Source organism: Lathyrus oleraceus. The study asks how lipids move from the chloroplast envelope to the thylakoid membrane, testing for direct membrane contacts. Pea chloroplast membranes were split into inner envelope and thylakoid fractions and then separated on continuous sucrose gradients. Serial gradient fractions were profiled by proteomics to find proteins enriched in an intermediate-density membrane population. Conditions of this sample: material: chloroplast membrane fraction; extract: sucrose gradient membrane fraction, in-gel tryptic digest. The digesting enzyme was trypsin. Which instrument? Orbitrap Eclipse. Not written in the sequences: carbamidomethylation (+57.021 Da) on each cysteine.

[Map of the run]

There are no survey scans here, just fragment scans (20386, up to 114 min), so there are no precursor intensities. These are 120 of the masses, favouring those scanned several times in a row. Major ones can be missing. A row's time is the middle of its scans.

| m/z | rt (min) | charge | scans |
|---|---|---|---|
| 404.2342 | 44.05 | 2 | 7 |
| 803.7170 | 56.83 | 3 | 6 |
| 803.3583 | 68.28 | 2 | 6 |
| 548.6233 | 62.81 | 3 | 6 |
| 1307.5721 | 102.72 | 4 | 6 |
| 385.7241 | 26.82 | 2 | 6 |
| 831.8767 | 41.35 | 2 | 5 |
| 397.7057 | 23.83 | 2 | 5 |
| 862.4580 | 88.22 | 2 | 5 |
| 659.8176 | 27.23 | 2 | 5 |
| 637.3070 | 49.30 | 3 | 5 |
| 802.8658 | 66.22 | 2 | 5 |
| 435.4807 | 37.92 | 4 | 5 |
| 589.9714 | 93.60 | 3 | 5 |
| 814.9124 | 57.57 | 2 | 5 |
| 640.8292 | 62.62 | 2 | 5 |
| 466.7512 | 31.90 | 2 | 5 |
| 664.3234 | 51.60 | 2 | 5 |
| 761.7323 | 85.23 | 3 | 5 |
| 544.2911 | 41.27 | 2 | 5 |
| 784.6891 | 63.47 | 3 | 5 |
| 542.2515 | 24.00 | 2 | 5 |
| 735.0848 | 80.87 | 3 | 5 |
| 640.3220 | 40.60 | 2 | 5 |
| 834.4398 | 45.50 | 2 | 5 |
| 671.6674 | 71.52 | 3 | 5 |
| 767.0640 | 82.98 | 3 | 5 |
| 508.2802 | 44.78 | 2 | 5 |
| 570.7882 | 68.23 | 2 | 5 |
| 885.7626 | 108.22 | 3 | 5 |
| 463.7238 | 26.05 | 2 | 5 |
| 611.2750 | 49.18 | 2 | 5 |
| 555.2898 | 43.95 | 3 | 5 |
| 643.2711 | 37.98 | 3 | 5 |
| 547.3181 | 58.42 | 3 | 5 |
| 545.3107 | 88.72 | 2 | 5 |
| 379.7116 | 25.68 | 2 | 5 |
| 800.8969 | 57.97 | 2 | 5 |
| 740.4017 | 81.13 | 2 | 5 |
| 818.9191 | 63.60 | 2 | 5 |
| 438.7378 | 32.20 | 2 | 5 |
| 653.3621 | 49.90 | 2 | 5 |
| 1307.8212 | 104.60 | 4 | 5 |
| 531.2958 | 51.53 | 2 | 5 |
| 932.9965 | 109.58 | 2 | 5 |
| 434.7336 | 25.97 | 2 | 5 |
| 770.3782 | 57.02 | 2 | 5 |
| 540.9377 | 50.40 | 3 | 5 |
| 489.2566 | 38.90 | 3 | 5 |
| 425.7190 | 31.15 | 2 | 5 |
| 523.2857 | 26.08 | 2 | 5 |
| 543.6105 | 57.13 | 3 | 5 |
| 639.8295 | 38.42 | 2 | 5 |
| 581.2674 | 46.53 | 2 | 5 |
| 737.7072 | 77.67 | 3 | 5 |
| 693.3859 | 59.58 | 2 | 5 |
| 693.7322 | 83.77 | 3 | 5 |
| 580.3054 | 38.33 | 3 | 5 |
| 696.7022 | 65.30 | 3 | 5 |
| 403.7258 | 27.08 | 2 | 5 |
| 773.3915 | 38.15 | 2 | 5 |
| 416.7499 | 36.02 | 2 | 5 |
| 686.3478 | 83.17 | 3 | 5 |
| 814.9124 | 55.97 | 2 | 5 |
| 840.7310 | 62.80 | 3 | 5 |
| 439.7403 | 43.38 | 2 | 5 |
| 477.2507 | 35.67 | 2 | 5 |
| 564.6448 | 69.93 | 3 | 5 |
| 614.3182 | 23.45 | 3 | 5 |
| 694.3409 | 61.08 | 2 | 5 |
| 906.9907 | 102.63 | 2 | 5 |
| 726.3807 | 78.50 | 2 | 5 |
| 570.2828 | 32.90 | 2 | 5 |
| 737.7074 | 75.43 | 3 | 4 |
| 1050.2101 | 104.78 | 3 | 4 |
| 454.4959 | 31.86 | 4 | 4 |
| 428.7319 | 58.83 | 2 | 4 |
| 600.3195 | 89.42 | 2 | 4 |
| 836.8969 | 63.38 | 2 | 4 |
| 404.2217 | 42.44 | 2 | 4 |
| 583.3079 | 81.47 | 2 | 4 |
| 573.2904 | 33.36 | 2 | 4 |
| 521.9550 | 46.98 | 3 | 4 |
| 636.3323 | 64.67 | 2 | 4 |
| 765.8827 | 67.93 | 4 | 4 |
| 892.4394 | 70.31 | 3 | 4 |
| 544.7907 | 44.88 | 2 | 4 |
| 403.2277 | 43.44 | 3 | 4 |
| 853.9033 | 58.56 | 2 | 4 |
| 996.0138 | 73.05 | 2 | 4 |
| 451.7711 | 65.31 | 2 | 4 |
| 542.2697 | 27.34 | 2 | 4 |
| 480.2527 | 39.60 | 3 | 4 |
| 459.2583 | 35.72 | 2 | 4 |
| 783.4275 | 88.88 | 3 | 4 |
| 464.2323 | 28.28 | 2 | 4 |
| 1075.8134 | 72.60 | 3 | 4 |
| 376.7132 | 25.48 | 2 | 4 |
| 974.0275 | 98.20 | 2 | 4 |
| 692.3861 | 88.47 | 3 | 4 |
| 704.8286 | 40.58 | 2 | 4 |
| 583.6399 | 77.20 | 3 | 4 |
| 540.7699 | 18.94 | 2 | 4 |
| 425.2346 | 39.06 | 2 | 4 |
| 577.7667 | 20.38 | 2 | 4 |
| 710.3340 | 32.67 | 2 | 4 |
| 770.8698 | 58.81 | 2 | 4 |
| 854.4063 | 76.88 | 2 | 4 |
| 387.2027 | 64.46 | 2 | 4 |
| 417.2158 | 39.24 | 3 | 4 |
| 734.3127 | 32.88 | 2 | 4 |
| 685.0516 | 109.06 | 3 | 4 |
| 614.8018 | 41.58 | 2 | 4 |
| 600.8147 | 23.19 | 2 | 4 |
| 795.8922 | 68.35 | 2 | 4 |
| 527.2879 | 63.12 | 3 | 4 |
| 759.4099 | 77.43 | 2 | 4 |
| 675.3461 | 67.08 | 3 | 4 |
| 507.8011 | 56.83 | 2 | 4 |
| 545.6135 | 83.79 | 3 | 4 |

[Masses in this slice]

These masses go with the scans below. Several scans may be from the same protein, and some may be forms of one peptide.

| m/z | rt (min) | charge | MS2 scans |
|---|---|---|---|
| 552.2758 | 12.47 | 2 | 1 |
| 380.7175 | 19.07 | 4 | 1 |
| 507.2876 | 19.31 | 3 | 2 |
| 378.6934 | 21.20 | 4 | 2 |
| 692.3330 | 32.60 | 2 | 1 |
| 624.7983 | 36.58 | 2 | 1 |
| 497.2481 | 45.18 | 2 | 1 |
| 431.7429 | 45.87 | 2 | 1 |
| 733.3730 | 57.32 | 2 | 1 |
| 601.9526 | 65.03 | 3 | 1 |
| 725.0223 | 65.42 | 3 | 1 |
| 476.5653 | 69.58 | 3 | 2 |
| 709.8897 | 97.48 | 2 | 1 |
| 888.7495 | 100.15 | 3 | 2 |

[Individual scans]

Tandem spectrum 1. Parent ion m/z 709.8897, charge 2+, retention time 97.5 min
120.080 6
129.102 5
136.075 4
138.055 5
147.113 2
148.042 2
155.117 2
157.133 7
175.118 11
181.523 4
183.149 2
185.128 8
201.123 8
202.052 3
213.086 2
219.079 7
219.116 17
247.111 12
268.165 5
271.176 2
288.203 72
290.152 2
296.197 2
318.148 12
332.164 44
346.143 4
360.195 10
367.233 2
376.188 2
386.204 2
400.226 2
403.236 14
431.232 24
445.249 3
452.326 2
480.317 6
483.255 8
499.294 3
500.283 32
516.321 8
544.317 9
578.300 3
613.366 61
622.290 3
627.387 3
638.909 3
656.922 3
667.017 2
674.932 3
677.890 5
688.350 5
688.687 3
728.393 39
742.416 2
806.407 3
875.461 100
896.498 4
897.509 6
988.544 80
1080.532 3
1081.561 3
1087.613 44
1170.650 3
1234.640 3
Fragment assignments:
* 175.118 = y1
* 288.203 = y2
* 500.283 = y4
* 613.366 = y5
* 728.393 = y6
* 875.461 = y7
* 988.544 = y8
* 1087.613 = y9
* 1234.640 = y10
* 185.128 = b2
* 332.164 = b3
* 431.232 = b4
* 544.317 = b5
* 806.407 = b7
* 271.176 = y2-NH3
* 386.204 = y3-NH3
* 483.255 = y4-NH3
* 1170.650 = y10-CH4SO
* 268.165 = b3-CH4SO
* 367.233 = b4-CH4SO
* 480.317 = b5-CH4SO
* 627.387 = b6-CH4SO
* 742.416 = b7-CH4SO
* 157.133 = a2
* 403.236 = a4
* 516.321 = a5
* 677.890 = precursor-CH4SO^2
* 213.086 = int PD
* 219.079 = int AM(+15.99)
* 219.116 = int M(+15.99)V-CO
* 247.111 = int M(+15.99)V
* 318.148 = int AM(+15.99)V
* 360.195 = int M(+15.99)VL
* 376.188 = int LFD
* 120.080 = F immonium
First choice: LAM(+15.99)VLFDIPDIR (confidence 99%)

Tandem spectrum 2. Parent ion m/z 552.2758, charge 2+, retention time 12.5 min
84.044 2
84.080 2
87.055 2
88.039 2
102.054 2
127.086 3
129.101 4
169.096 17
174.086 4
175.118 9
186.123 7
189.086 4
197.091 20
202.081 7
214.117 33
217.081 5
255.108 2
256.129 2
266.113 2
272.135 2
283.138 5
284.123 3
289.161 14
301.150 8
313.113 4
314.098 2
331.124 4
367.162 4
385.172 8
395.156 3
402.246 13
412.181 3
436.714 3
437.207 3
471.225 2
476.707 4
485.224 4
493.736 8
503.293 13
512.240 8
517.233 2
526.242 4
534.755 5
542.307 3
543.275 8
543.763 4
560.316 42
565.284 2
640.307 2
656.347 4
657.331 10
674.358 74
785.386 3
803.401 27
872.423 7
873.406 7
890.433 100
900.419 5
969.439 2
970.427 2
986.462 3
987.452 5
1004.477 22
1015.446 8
Fragment assignments:
* 175.118 = y1
* 289.161 = y2
* 402.246 = y3
* 503.293 = y4
* 560.316 = y5
* 674.358 = y6
* 803.401 = y7
* 890.433 = y8
* 1004.477 = y9
* 214.117 = b2
* 301.150 = b3
* 272.135 = y2-NH3
* 542.307 = y5-H2O
* 656.347 = y6-H2O
* 657.331 = y6-NH3
* 785.386 = y7-H2O
* 872.423 = y8-H2O
* 873.406 = y8-NH3
* 436.714 = y8-H2O^2
* 437.207 = y8-NH3^2
* 986.462 = y9-H2O
* 987.452 = y9-NH3
* 493.736 = y9-H2O^2
* 197.091 = b2-NH3
* 283.138 = b3-H2O
* 284.123 = b3-NH3
* 412.181 = b4-H2O
* 186.123 = a2
* 543.275 = precursor-H2O^2
* 543.763 = precursor-NH3^2
* 174.086 = int NS-CO
* 189.086 = int SE-CO
* 202.081 = int NS
* 217.081 = int SE
* 313.113 = int NSE-H2O
* 331.124 = int NSE
* 84.044 = E-H2O immonium
* 87.055 = N immonium
* 102.054 = E immonium
First choice: VNSENGTINR (confidence 99%)

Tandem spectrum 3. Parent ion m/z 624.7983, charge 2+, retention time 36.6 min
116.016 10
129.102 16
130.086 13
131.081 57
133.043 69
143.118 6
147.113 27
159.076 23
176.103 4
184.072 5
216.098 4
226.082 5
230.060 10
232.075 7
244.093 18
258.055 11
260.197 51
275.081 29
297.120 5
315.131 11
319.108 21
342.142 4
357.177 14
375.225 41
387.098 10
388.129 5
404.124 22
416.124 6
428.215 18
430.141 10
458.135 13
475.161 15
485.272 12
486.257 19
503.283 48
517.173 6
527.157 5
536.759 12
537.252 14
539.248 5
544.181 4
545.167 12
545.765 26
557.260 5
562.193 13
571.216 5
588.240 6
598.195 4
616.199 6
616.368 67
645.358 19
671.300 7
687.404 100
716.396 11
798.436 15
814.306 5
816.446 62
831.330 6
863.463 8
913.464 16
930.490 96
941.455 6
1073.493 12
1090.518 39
Fragment assignments:
* 147.113 = y1
* 260.197 = y2
* 375.225 = y3
* 503.283 = y4
* 616.368 = y5
* 687.404 = y6
* 816.446 = y7
* 930.490 = y8
* 1090.518 = y9
* 545.765 = y9^2
* 159.076 = b2
* 319.108 = b3
* 562.193 = b5
* 129.102 = y1-H2O
* 130.086 = y1-NH3
* 485.272 = y4-H2O
* 486.257 = y4-NH3
* 798.436 = y7-H2O
* 913.464 = y8-NH3
* 1073.493 = y9-NH3
* 536.759 = y9-H2O^2
* 537.252 = y9-NH3^2
* 416.124 = b4-NH3
* 544.181 = b5-H2O
* 545.167 = b5-NH3
* 616.199 = b6-NH3
* 131.081 = a2
* 216.098 = int NE-CO
* 226.082 = int NE-H2O
* 232.075 = int AC
* 244.093 = int NE
* 275.081 = int CN
* 297.120 = int NEA-H2O
* 315.131 = int NEA
* 357.177 = int LQD
* 404.124 = int CNE
* 428.215 = int NEAL
* 475.161 = int ACNE
* 133.043 = C(cam) immonium
First choice: SACNEALQDLK (confidence 99%)

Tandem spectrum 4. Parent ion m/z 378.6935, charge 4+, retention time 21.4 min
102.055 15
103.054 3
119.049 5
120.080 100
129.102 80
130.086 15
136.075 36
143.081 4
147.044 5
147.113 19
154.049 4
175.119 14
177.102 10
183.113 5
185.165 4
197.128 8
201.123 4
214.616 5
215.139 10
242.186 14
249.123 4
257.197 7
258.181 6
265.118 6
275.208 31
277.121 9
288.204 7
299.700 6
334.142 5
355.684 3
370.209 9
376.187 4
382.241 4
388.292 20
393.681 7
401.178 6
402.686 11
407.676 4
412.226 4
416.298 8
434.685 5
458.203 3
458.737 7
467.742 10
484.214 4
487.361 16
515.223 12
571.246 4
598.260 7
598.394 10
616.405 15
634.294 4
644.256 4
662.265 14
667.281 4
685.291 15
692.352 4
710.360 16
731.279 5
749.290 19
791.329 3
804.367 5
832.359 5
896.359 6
Fragment assignments:
* 147.113 = y1
* 275.208 = y2
* 388.292 = y3
* 487.361 = y4
* 616.405 = y5
* 382.241 = y6^2
* 749.290 = b7
* 896.359 = b8
* 129.102 = y1-H2O
* 130.086 = y1-NH3
* 257.197 = y2-H2O
* 258.181 = y2-NH3
* 598.394 = y5-H2O
* 299.700 = y5-H2O^2
* 571.246 = b5-CH4SO
* 685.291 = b7-CH4SO
* 731.279 = b7-H2O
* 832.359 = b8-CH4SO
* 334.142 = int GFE
* 376.187 = int FEV
* 401.178 = int RED
* 458.203 = int REDG
* 102.055 = E immonium
* 120.080 = F immonium
First choice: SM(+15.99)REDGGFEVIKK (confidence 99%)

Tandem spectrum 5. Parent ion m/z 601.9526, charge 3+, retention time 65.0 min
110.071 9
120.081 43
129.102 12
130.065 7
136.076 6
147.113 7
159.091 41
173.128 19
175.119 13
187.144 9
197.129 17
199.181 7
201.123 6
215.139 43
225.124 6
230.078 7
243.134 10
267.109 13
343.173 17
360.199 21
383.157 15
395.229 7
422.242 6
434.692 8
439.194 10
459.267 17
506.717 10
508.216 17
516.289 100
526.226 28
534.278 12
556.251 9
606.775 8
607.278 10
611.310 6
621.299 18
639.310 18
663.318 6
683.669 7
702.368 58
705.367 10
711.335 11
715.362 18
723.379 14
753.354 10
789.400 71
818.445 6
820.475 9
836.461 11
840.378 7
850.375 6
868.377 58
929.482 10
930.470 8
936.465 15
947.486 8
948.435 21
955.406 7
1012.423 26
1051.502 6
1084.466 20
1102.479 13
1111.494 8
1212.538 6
Fragment assignments:
* 175.119 = y1
* 360.199 = y3
* 459.267 = y4
* 516.289 = y5
* 702.368 = y6
* 789.400 = y7
* 936.465 = y8
* 1051.502 = y9
* 267.109 = b2
* 439.194 = b4
* 526.226 = b5
* 639.310 = b6
* 753.354 = b7
* 868.377 = b8
* 434.692 = b8^2
* 1102.479 = b10
* 343.173 = y3-NH3
* 508.216 = b5-H2O
* 621.299 = b6-H2O
* 850.375 = b8-H2O
* 1084.466 = b10-H2O
* 173.128 = int SI-CO
* 201.123 = int SI
* 230.078 = int ND
* 110.071 = H immonium
* 120.081 = F immonium
* 159.091 = W immonium
First choice: HETASINDFSWGVANR (confidence 99%)

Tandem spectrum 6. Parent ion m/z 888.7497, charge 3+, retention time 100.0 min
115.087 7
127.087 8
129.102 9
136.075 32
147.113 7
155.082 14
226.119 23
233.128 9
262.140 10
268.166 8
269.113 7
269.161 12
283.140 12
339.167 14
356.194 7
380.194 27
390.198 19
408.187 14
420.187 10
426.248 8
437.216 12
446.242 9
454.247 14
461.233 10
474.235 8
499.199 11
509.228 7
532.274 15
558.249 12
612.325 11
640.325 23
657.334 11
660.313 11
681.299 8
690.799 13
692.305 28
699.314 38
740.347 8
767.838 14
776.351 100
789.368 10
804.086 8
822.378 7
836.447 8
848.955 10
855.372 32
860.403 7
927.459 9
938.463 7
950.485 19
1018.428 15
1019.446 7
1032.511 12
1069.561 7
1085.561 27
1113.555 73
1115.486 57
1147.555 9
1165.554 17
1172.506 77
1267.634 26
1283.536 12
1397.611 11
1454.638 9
Fragment assignments:
* 147.113 = y1
* 262.140 = y2
* 390.198 = y4
* 461.233 = y5
* 532.274 = y6
* 692.305 = y7
* 855.372 = y8
* 1018.428 = y9
* 1115.486 = y10
* 558.249 = y10^2
* 1172.506 = y11
* 1397.611 = y13
* 699.314 = y13^2
* 1454.638 = y14
* 776.351 = y15^2
* 454.247 = b4
* 640.325 = b5
* 836.447 = b7
* 950.485 = b9
* 1113.555 = b10
* 1267.634 = b12
* 129.102 = y1-H2O
* 1283.536 = y12-NH3
* 690.799 = y13-NH3^2
* 767.838 = y15-NH3^2
* 426.248 = a4
* 1085.561 = a10
* 127.087 = int PG-CO
* 155.082 = int PG
* 226.119 = int PQ
* 268.166 = int PLG
* 283.140 = int GPQ
* 380.194 = int PGPQ
* 437.216 = int PGPQG
* 474.235 = int PVGGY
* 136.075 = Y immonium
First choice: WPLGWPVGGYPGPQGPYYCAAGADK (confidence 99%)

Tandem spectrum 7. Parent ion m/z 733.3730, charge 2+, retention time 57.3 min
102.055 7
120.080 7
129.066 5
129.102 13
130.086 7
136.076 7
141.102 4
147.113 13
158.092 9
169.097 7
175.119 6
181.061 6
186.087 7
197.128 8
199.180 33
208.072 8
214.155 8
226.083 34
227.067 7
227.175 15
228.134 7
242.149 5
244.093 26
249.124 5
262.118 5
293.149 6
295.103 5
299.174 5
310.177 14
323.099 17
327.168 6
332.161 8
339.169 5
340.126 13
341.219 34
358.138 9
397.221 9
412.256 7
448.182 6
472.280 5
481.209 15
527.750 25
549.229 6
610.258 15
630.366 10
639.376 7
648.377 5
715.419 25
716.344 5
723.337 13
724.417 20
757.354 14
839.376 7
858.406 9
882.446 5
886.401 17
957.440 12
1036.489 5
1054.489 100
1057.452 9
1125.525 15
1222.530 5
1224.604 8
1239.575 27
Fragment assignments:
* 147.113 = y1
* 481.209 = y4
* 610.258 = y5
* 723.337 = y6
* 886.401 = y7
* 957.440 = y8
* 1054.489 = y9
* 527.750 = y9^2
* 1125.525 = y10
* 1239.575 = y11
* 227.175 = b2
* 341.219 = b3
* 412.256 = b4
* 129.102 = y1-H2O
* 130.086 = y1-NH3
* 1036.489 = y9-H2O
* 1222.530 = y11-NH3
* 199.180 = a2
* 141.102 = int AP-CO
* 158.092 = int NA-CO
* 169.097 = int AP
* 186.087 = int NA
* 228.134 = int IN
* 299.174 = int INA
* 332.161 = int PAY
* 102.055 = E immonium
* 136.076 = Y immonium
First choice: LINAPAYIECSSK (confidence 99%)

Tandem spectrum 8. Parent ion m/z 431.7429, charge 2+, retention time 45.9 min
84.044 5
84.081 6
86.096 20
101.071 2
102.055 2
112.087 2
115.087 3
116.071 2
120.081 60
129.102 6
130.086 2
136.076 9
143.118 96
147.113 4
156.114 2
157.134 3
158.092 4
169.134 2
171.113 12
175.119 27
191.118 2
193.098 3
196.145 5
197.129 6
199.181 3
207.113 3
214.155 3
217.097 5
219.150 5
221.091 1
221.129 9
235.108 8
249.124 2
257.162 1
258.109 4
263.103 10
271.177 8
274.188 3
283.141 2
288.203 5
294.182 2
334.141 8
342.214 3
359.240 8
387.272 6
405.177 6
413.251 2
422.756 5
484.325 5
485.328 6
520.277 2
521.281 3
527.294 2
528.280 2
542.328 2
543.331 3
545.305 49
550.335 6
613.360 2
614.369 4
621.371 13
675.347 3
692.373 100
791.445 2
Fragment assignments:
* 175.119 = y1
* 288.203 = y2
* 359.240 = y3
* 545.305 = y5
* 692.373 = y6
* 791.445 = y7
* 171.113 = b2
* 158.092 = y1-NH3
* 271.177 = y2-NH3
* 342.214 = y3-NH3
* 413.251 = y4-NH3
* 527.294 = y5-H2O
* 528.280 = y5-NH3
* 675.347 = y6-NH3
* 143.118 = a2
* 235.108 = int FD-CO
* 258.109 = int DAA
* 263.103 = int FD
* 334.141 = int FDA
* 405.177 = int FDAA
* 86.096 = L/I immonium
* 112.087 = R-NH3 immonium
* 120.081 = F immonium
First choice: AVFDAAIR (confidence 90%)

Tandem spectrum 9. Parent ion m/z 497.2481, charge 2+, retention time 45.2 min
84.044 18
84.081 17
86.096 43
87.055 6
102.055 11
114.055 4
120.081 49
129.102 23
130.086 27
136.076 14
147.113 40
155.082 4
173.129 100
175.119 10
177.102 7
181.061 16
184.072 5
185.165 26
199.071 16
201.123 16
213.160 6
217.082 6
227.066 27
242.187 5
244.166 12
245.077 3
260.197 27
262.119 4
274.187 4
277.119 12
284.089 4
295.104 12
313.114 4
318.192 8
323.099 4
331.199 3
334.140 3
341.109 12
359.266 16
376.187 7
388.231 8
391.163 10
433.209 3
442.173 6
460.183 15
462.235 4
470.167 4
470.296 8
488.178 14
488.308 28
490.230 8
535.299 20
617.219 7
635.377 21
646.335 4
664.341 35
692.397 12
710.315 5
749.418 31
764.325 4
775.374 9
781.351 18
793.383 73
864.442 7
Fragment assignments:
* 147.113 = y1
* 260.197 = y2
* 359.266 = y3
* 488.308 = y4
* 635.377 = y5
* 318.192 = y5^2
* 692.397 = y6
* 749.418 = y7
* 864.442 = y8
* 245.077 = b2
* 129.102 = y1-H2O
* 130.086 = y1-NH3
* 242.187 = y2-H2O
* 470.296 = y4-H2O
* 227.066 = b2-H2O
* 284.089 = b3-H2O
* 341.109 = b4-H2O
* 488.178 = b5-H2O
* 617.219 = b6-H2O
* 102.055 = a1
* 217.082 = a2
* 185.165 = int VI-CO
* 213.160 = int VI
* 262.119 = int GGF
* 277.119 = int FE
* 334.140 = int GFE
* 376.187 = int FEV
* 391.163 = int GGFE
* 433.209 = int GFEV
* 84.044 = E-H2O immonium
* 84.081 = K-NH3 immonium
* 86.096 = L/I immonium
* 120.081 = F immonium
First choice: EDGGFEVIK (confidence 99%)

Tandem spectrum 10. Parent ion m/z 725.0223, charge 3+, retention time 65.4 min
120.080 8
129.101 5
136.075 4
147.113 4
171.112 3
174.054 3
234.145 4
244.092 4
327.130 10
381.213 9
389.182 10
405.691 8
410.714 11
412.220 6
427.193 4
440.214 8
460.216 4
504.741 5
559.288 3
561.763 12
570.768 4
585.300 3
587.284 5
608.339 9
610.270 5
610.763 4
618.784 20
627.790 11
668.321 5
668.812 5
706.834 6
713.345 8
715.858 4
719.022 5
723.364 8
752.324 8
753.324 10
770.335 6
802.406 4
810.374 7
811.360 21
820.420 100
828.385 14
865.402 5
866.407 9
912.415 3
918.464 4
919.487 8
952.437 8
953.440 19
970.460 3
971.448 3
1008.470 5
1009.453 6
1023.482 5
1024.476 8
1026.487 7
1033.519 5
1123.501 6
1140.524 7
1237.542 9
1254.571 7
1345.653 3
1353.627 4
Fragment assignments:
* 147.113 = y1
* 234.145 = y2
* 381.213 = y3
* 608.339 = y5
* 723.364 = y6
* 820.420 = y7
* 410.714 = y7^2
* 919.487 = y8
* 1033.519 = y9
* 866.407 = y15^2
* 244.092 = b2
* 828.385 = b7
* 1026.487 = b9
* 1140.524 = b10
* 570.768 = b10^2
* 1254.571 = b11
* 627.790 = b11^2
* 1353.627 = b12
* 970.460 = b17^2
* 129.101 = y1-H2O
* 802.406 = y7-H2O
* 810.374 = b7-H2O
* 811.360 = b7-NH3
* 405.691 = b7-H2O^2
* 1008.470 = b9-H2O
* 1009.453 = b9-NH3
* 504.741 = b9-H2O^2
* 1123.501 = b10-NH3
* 561.763 = b10-H2O^2
* 1237.542 = b11-NH3
* 618.784 = b11-H2O^2
* 668.321 = b12-H2O^2
* 668.812 = b12-NH3^2
* 719.022 = precursor-H2O^3
* 327.130 = int PDN
* 427.193 = int PTNN
* 440.214 = int PDNI
* 587.284 = int PDNIF
* 120.080 = F immonium
First choice: QDVVRDDPTNNVPDNIFSK (confidence 99%)

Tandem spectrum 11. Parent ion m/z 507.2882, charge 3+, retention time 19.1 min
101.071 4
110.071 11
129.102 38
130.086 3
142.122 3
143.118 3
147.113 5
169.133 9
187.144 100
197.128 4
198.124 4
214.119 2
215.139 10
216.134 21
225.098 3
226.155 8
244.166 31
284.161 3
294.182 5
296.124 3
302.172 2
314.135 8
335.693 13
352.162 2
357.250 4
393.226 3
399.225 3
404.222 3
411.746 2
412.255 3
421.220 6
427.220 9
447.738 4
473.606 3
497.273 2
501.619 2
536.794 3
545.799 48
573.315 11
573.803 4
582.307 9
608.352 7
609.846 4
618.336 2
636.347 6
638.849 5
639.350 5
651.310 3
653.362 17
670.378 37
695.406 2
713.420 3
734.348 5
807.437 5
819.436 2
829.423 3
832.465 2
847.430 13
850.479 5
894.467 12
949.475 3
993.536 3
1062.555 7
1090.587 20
Fragment assignments:
* 147.113 = y1
* 244.166 = y2
* 357.250 = y3
* 670.378 = y6
* 335.693 = y6^2
* 807.437 = y7
* 404.222 = y7^2
* 894.467 = y8
* 447.738 = y8^2
* 993.536 = y9
* 497.273 = y9^2
* 1090.587 = y10
* 545.799 = y10^2
* 609.846 = y11^2
* 653.362 = y12^2
* 473.606 = y13^3
* 215.139 = b2
* 302.172 = b3
* 713.420 = b7
* 850.479 = b8
* 582.307 = b11^2
* 638.849 = b12^2
* 129.102 = y1-H2O
* 130.086 = y1-NH3
* 226.155 = y2-H2O
* 536.794 = y10-H2O^2
* 197.128 = b2-H2O
* 284.161 = b3-H2O
* 412.255 = b4-H2O
* 695.406 = b7-H2O
* 832.465 = b8-H2O
* 187.144 = a2
* 198.124 = int SK-H2O
* 216.134 = int SK
* 225.098 = int SH
* 296.124 = int PSE-H2O
* 314.135 = int PSE
* 421.220 = int PVSH
* 427.220 = int PSEL
* 110.071 = H immonium
* 639.350 = b12^2+i
First choice: TISKPVSHPSELPK (confidence 99%)

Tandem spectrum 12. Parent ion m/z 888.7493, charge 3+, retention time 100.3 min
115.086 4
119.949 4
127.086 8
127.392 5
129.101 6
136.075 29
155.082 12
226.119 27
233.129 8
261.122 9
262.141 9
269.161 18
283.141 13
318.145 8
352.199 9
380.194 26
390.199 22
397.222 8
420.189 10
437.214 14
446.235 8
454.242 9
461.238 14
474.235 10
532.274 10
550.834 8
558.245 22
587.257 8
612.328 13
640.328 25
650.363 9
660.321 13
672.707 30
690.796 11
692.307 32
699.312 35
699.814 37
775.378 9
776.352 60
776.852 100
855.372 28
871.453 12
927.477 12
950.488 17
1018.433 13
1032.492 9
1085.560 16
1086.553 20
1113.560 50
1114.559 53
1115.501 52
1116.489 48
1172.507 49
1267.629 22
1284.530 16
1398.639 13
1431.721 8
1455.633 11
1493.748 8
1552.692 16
Same precursor as scan 6 and at about the same time. Recurring here: scan 6's y7, y8, y9, y10, y10^2, y11, y13^2 and y15^2.
Fragment assignments:
* 262.141 = y2
* 390.199 = y4
* 461.238 = y5
* 532.274 = y6
* 692.307 = y7
* 855.372 = y8
* 1018.433 = y9
* 1115.501 = y10
* 558.245 = y10^2
* 1172.507 = y11
* 699.312 = y13^2
* 776.352 = y15^2
* 397.222 = b3
* 454.242 = b4
* 640.328 = b5
* 950.488 = b9
* 1113.560 = b10
* 1267.629 = b12
* 129.101 = y1-H2O
* 690.796 = y13-NH3^2
* 612.328 = a5
* 1085.560 = a10
* 127.086 = int PG-CO
* 155.082 = int PG
* 226.119 = int PQ
* 233.129 = int YP-CO
* 261.122 = int YP
* 283.141 = int GPQ
* 318.145 = int GYP
* 380.194 = int PGPQ
* 437.214 = int PGPQG
* 474.235 = int PVGGY
* 650.363 = int PLGWPV
* 136.075 = Y immonium
* 699.814 = y13^2+i
* 776.852 = y15^2+i
* 1114.559 = b10+i
First choice: WPLGWPVGGYPGPQGPYYCAAGADK (confidence 99%)

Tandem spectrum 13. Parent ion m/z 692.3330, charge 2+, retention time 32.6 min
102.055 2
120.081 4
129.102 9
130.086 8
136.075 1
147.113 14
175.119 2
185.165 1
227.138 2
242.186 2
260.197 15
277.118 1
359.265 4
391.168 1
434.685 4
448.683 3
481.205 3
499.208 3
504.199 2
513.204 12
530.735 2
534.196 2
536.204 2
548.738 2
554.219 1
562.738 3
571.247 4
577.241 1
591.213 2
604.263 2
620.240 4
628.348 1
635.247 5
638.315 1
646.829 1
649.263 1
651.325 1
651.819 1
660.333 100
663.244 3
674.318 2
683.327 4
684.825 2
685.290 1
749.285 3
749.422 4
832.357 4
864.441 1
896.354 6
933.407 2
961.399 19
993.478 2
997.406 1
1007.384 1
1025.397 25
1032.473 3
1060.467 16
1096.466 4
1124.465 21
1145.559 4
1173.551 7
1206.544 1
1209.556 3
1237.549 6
Against scan 4, the neutral mass is about 128.09 Da lighter. The peaks in common include that scan's b7, b8 and y1. Shifted by that mass: that scan's y3 to 260.197 (y2 here), y4 to 359.265 (y3 here).
Fragment assignments:
* 147.113 = y1
* 260.197 = y2
* 359.265 = y3
* 749.422 = y7
* 864.441 = y8
* 993.478 = y9
* 391.168 = b3
* 635.247 = b5
* 749.285 = b7
* 896.354 = b8
* 448.683 = b8^2
* 1025.397 = b9
* 513.204 = b9^2
* 1124.465 = b10
* 562.738 = b10^2
* 1237.549 = b11
* 129.102 = y1-H2O
* 130.086 = y1-NH3
* 242.186 = y2-H2O
* 571.247 = b5-CH4SO
* 685.290 = b7-CH4SO
* 832.357 = b8-CH4SO
* 961.399 = b9-CH4SO
* 1007.384 = b9-H2O
* 504.199 = b9-H2O^2
* 1060.467 = b10-CH4SO
* 554.219 = b10-NH3^2
* 1173.551 = b11-CH4SO
* 997.406 = a9
* 1096.466 = a10
* 1209.556 = a11
* 660.333 = precursor-CH4SO^2
* 683.327 = precursor-H2O^2
* 102.055 = E immonium
* 120.081 = F immonium
First choice: SM(+15.99)REDGGFEVIK (confidence 99%)

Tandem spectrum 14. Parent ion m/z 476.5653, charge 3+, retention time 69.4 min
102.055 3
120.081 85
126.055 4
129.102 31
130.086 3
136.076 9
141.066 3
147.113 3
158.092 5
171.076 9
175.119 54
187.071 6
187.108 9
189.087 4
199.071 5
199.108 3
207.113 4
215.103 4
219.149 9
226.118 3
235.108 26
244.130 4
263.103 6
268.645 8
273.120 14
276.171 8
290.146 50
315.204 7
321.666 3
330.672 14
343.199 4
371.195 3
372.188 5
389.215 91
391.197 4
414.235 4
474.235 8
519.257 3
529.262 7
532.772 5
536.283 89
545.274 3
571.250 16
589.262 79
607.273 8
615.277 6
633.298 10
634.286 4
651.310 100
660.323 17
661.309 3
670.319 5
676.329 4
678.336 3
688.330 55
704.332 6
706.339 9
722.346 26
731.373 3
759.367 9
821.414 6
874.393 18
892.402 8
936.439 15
Fragment assignments:
* 175.119 = y1
* 290.146 = y2
* 389.215 = y3
* 536.283 = y4
* 268.645 = y4^2
* 651.310 = y5
* 722.346 = y6
* 821.414 = y7
* 936.439 = y8
* 532.772 = y9^2
* 607.273 = b5
* 706.339 = b6
* 892.402 = b8
* 158.092 = y1-NH3
* 273.120 = y2-NH3
* 372.188 = y3-NH3
* 519.257 = y4-NH3
* 633.298 = y5-H2O
* 634.286 = y5-NH3
* 704.332 = y6-H2O
* 199.071 = b2-H2O
* 474.235 = b4-H2O
* 589.262 = b5-H2O
* 688.330 = b6-H2O
* 759.367 = b7-H2O
* 874.393 = b8-H2O
* 102.055 = a1
* 189.087 = a2
* 187.071 = int AD
* 187.108 = int DV-CO
* 207.113 = int SF-CO
* 215.103 = int DV
* 235.108 = int SF
* 244.130 = int KD
* 263.103 = int DF
* 276.171 = int FK
* 343.199 = int KDV
* 391.197 = int FKD
* 414.235 = int KDVA
* 120.081 = F immonium
First choice: ESFKDVADFVDR (confidence 99%)

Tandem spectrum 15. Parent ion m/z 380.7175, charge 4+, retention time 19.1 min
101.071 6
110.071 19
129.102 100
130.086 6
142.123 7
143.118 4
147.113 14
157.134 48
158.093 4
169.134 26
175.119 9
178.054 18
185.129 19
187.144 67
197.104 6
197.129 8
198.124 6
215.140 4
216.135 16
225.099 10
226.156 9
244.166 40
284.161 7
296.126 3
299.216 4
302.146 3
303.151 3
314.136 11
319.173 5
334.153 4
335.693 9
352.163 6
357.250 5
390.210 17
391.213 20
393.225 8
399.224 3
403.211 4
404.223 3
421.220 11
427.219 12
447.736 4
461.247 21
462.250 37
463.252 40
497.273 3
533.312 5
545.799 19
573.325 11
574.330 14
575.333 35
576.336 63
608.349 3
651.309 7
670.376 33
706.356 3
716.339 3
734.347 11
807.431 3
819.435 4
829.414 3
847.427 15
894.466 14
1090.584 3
Same neutral mass as scan 11, at another charge and at about the same time. Recurring here: that scan's y6^2, y7, y7^2, y8, y8^2, y9^2, y10 and y10^2.
Fragment assignments:
* 147.113 = y1
* 244.166 = y2
* 357.250 = y3
* 573.325 = y5
* 670.376 = y6
* 335.693 = y6^2
* 807.431 = y7
* 404.223 = y7^2
* 894.466 = y8
* 447.736 = y8^2
* 497.273 = y9^2
* 1090.584 = y10
* 545.799 = y10^2
* 215.140 = b2
* 129.102 = y1-H2O
* 130.086 = y1-NH3
* 226.156 = y2-H2O
* 197.129 = b2-H2O
* 187.144 = a2
* 284.161 = int PVS
* 296.126 = int PSE-H2O
* 314.136 = int PSE
* 421.220 = int PVSH
* 427.219 = int PSEL
* 110.071 = H immonium
First choice: TISKPVSHPSELPK (confidence 99%)
Probably co-isolated: ALLAASGR (2+), giving y1 175.119, b2 185.129, y3 319.173, y4 390.210, y5 461.247, y6 574.330

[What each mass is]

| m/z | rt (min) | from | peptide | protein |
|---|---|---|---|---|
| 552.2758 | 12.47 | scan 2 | VNSENGTINR | GS2 |
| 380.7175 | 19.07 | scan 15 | TISKPVSHPSELPK | a variant or close relative of GS2 |
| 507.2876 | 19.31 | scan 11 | TISKPVSHPSELPK | a variant or close relative of GS2 |
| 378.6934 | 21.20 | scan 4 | SM(+15.99)REDGGFEVIKK | GS2 |
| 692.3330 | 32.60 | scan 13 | SM(+15.99)REDGGFEVIK | GS2 |
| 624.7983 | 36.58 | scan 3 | SACNEALQDLK | Aldehyde dehydrogenase (A0A9D4ZSW1) |
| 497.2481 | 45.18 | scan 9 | EDGGFEVIK | GS2 |
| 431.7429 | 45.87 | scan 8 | AVFDAAIR | RHO1 |
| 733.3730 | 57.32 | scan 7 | LINAPAYIECSSK | RHO1 |
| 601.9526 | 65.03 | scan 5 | HETASINDFSWGVANR | GS2 |
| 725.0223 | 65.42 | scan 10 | QDVVRDDPTNNVPDNIFSK | phenylalanine--tRNA ligase (A0A9D5AXP8) |
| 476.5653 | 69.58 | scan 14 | ESFKDVADFVDR | Probable sodium/metabolite cotransporter BASS4, chloroplastic (A0A9D4W844) |
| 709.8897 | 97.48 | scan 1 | LAM(+15.99)VLFDIPDIR | phenylalanine--tRNA ligase (A0A9D5AXP8) |
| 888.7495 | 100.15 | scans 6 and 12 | WPLGWPVGGYPGPQGPYYCAAGADK | GS2 |

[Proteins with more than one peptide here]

- Scans 1 and 10: 2 peptides of phenylalanine--tRNA ligase (KIW84_033204, A0A9D5AXP8). These scans cover residues 68-86 and 303-314 of its 430 residues.
- Scans 2, 4, 5, 6, 9, 11, 12, 13 and 15: 7 peptides of Glutamine synthetase leaf isozyme, chloroplastic (GS2, P08281) or of its close relatives.
- Scans 7 and 8: 2 peptides of Rac-like GTP-binding protein RHO1 (RHO1, Q35638). These scans cover residues 149-161 and 168-175 of its 197 residues.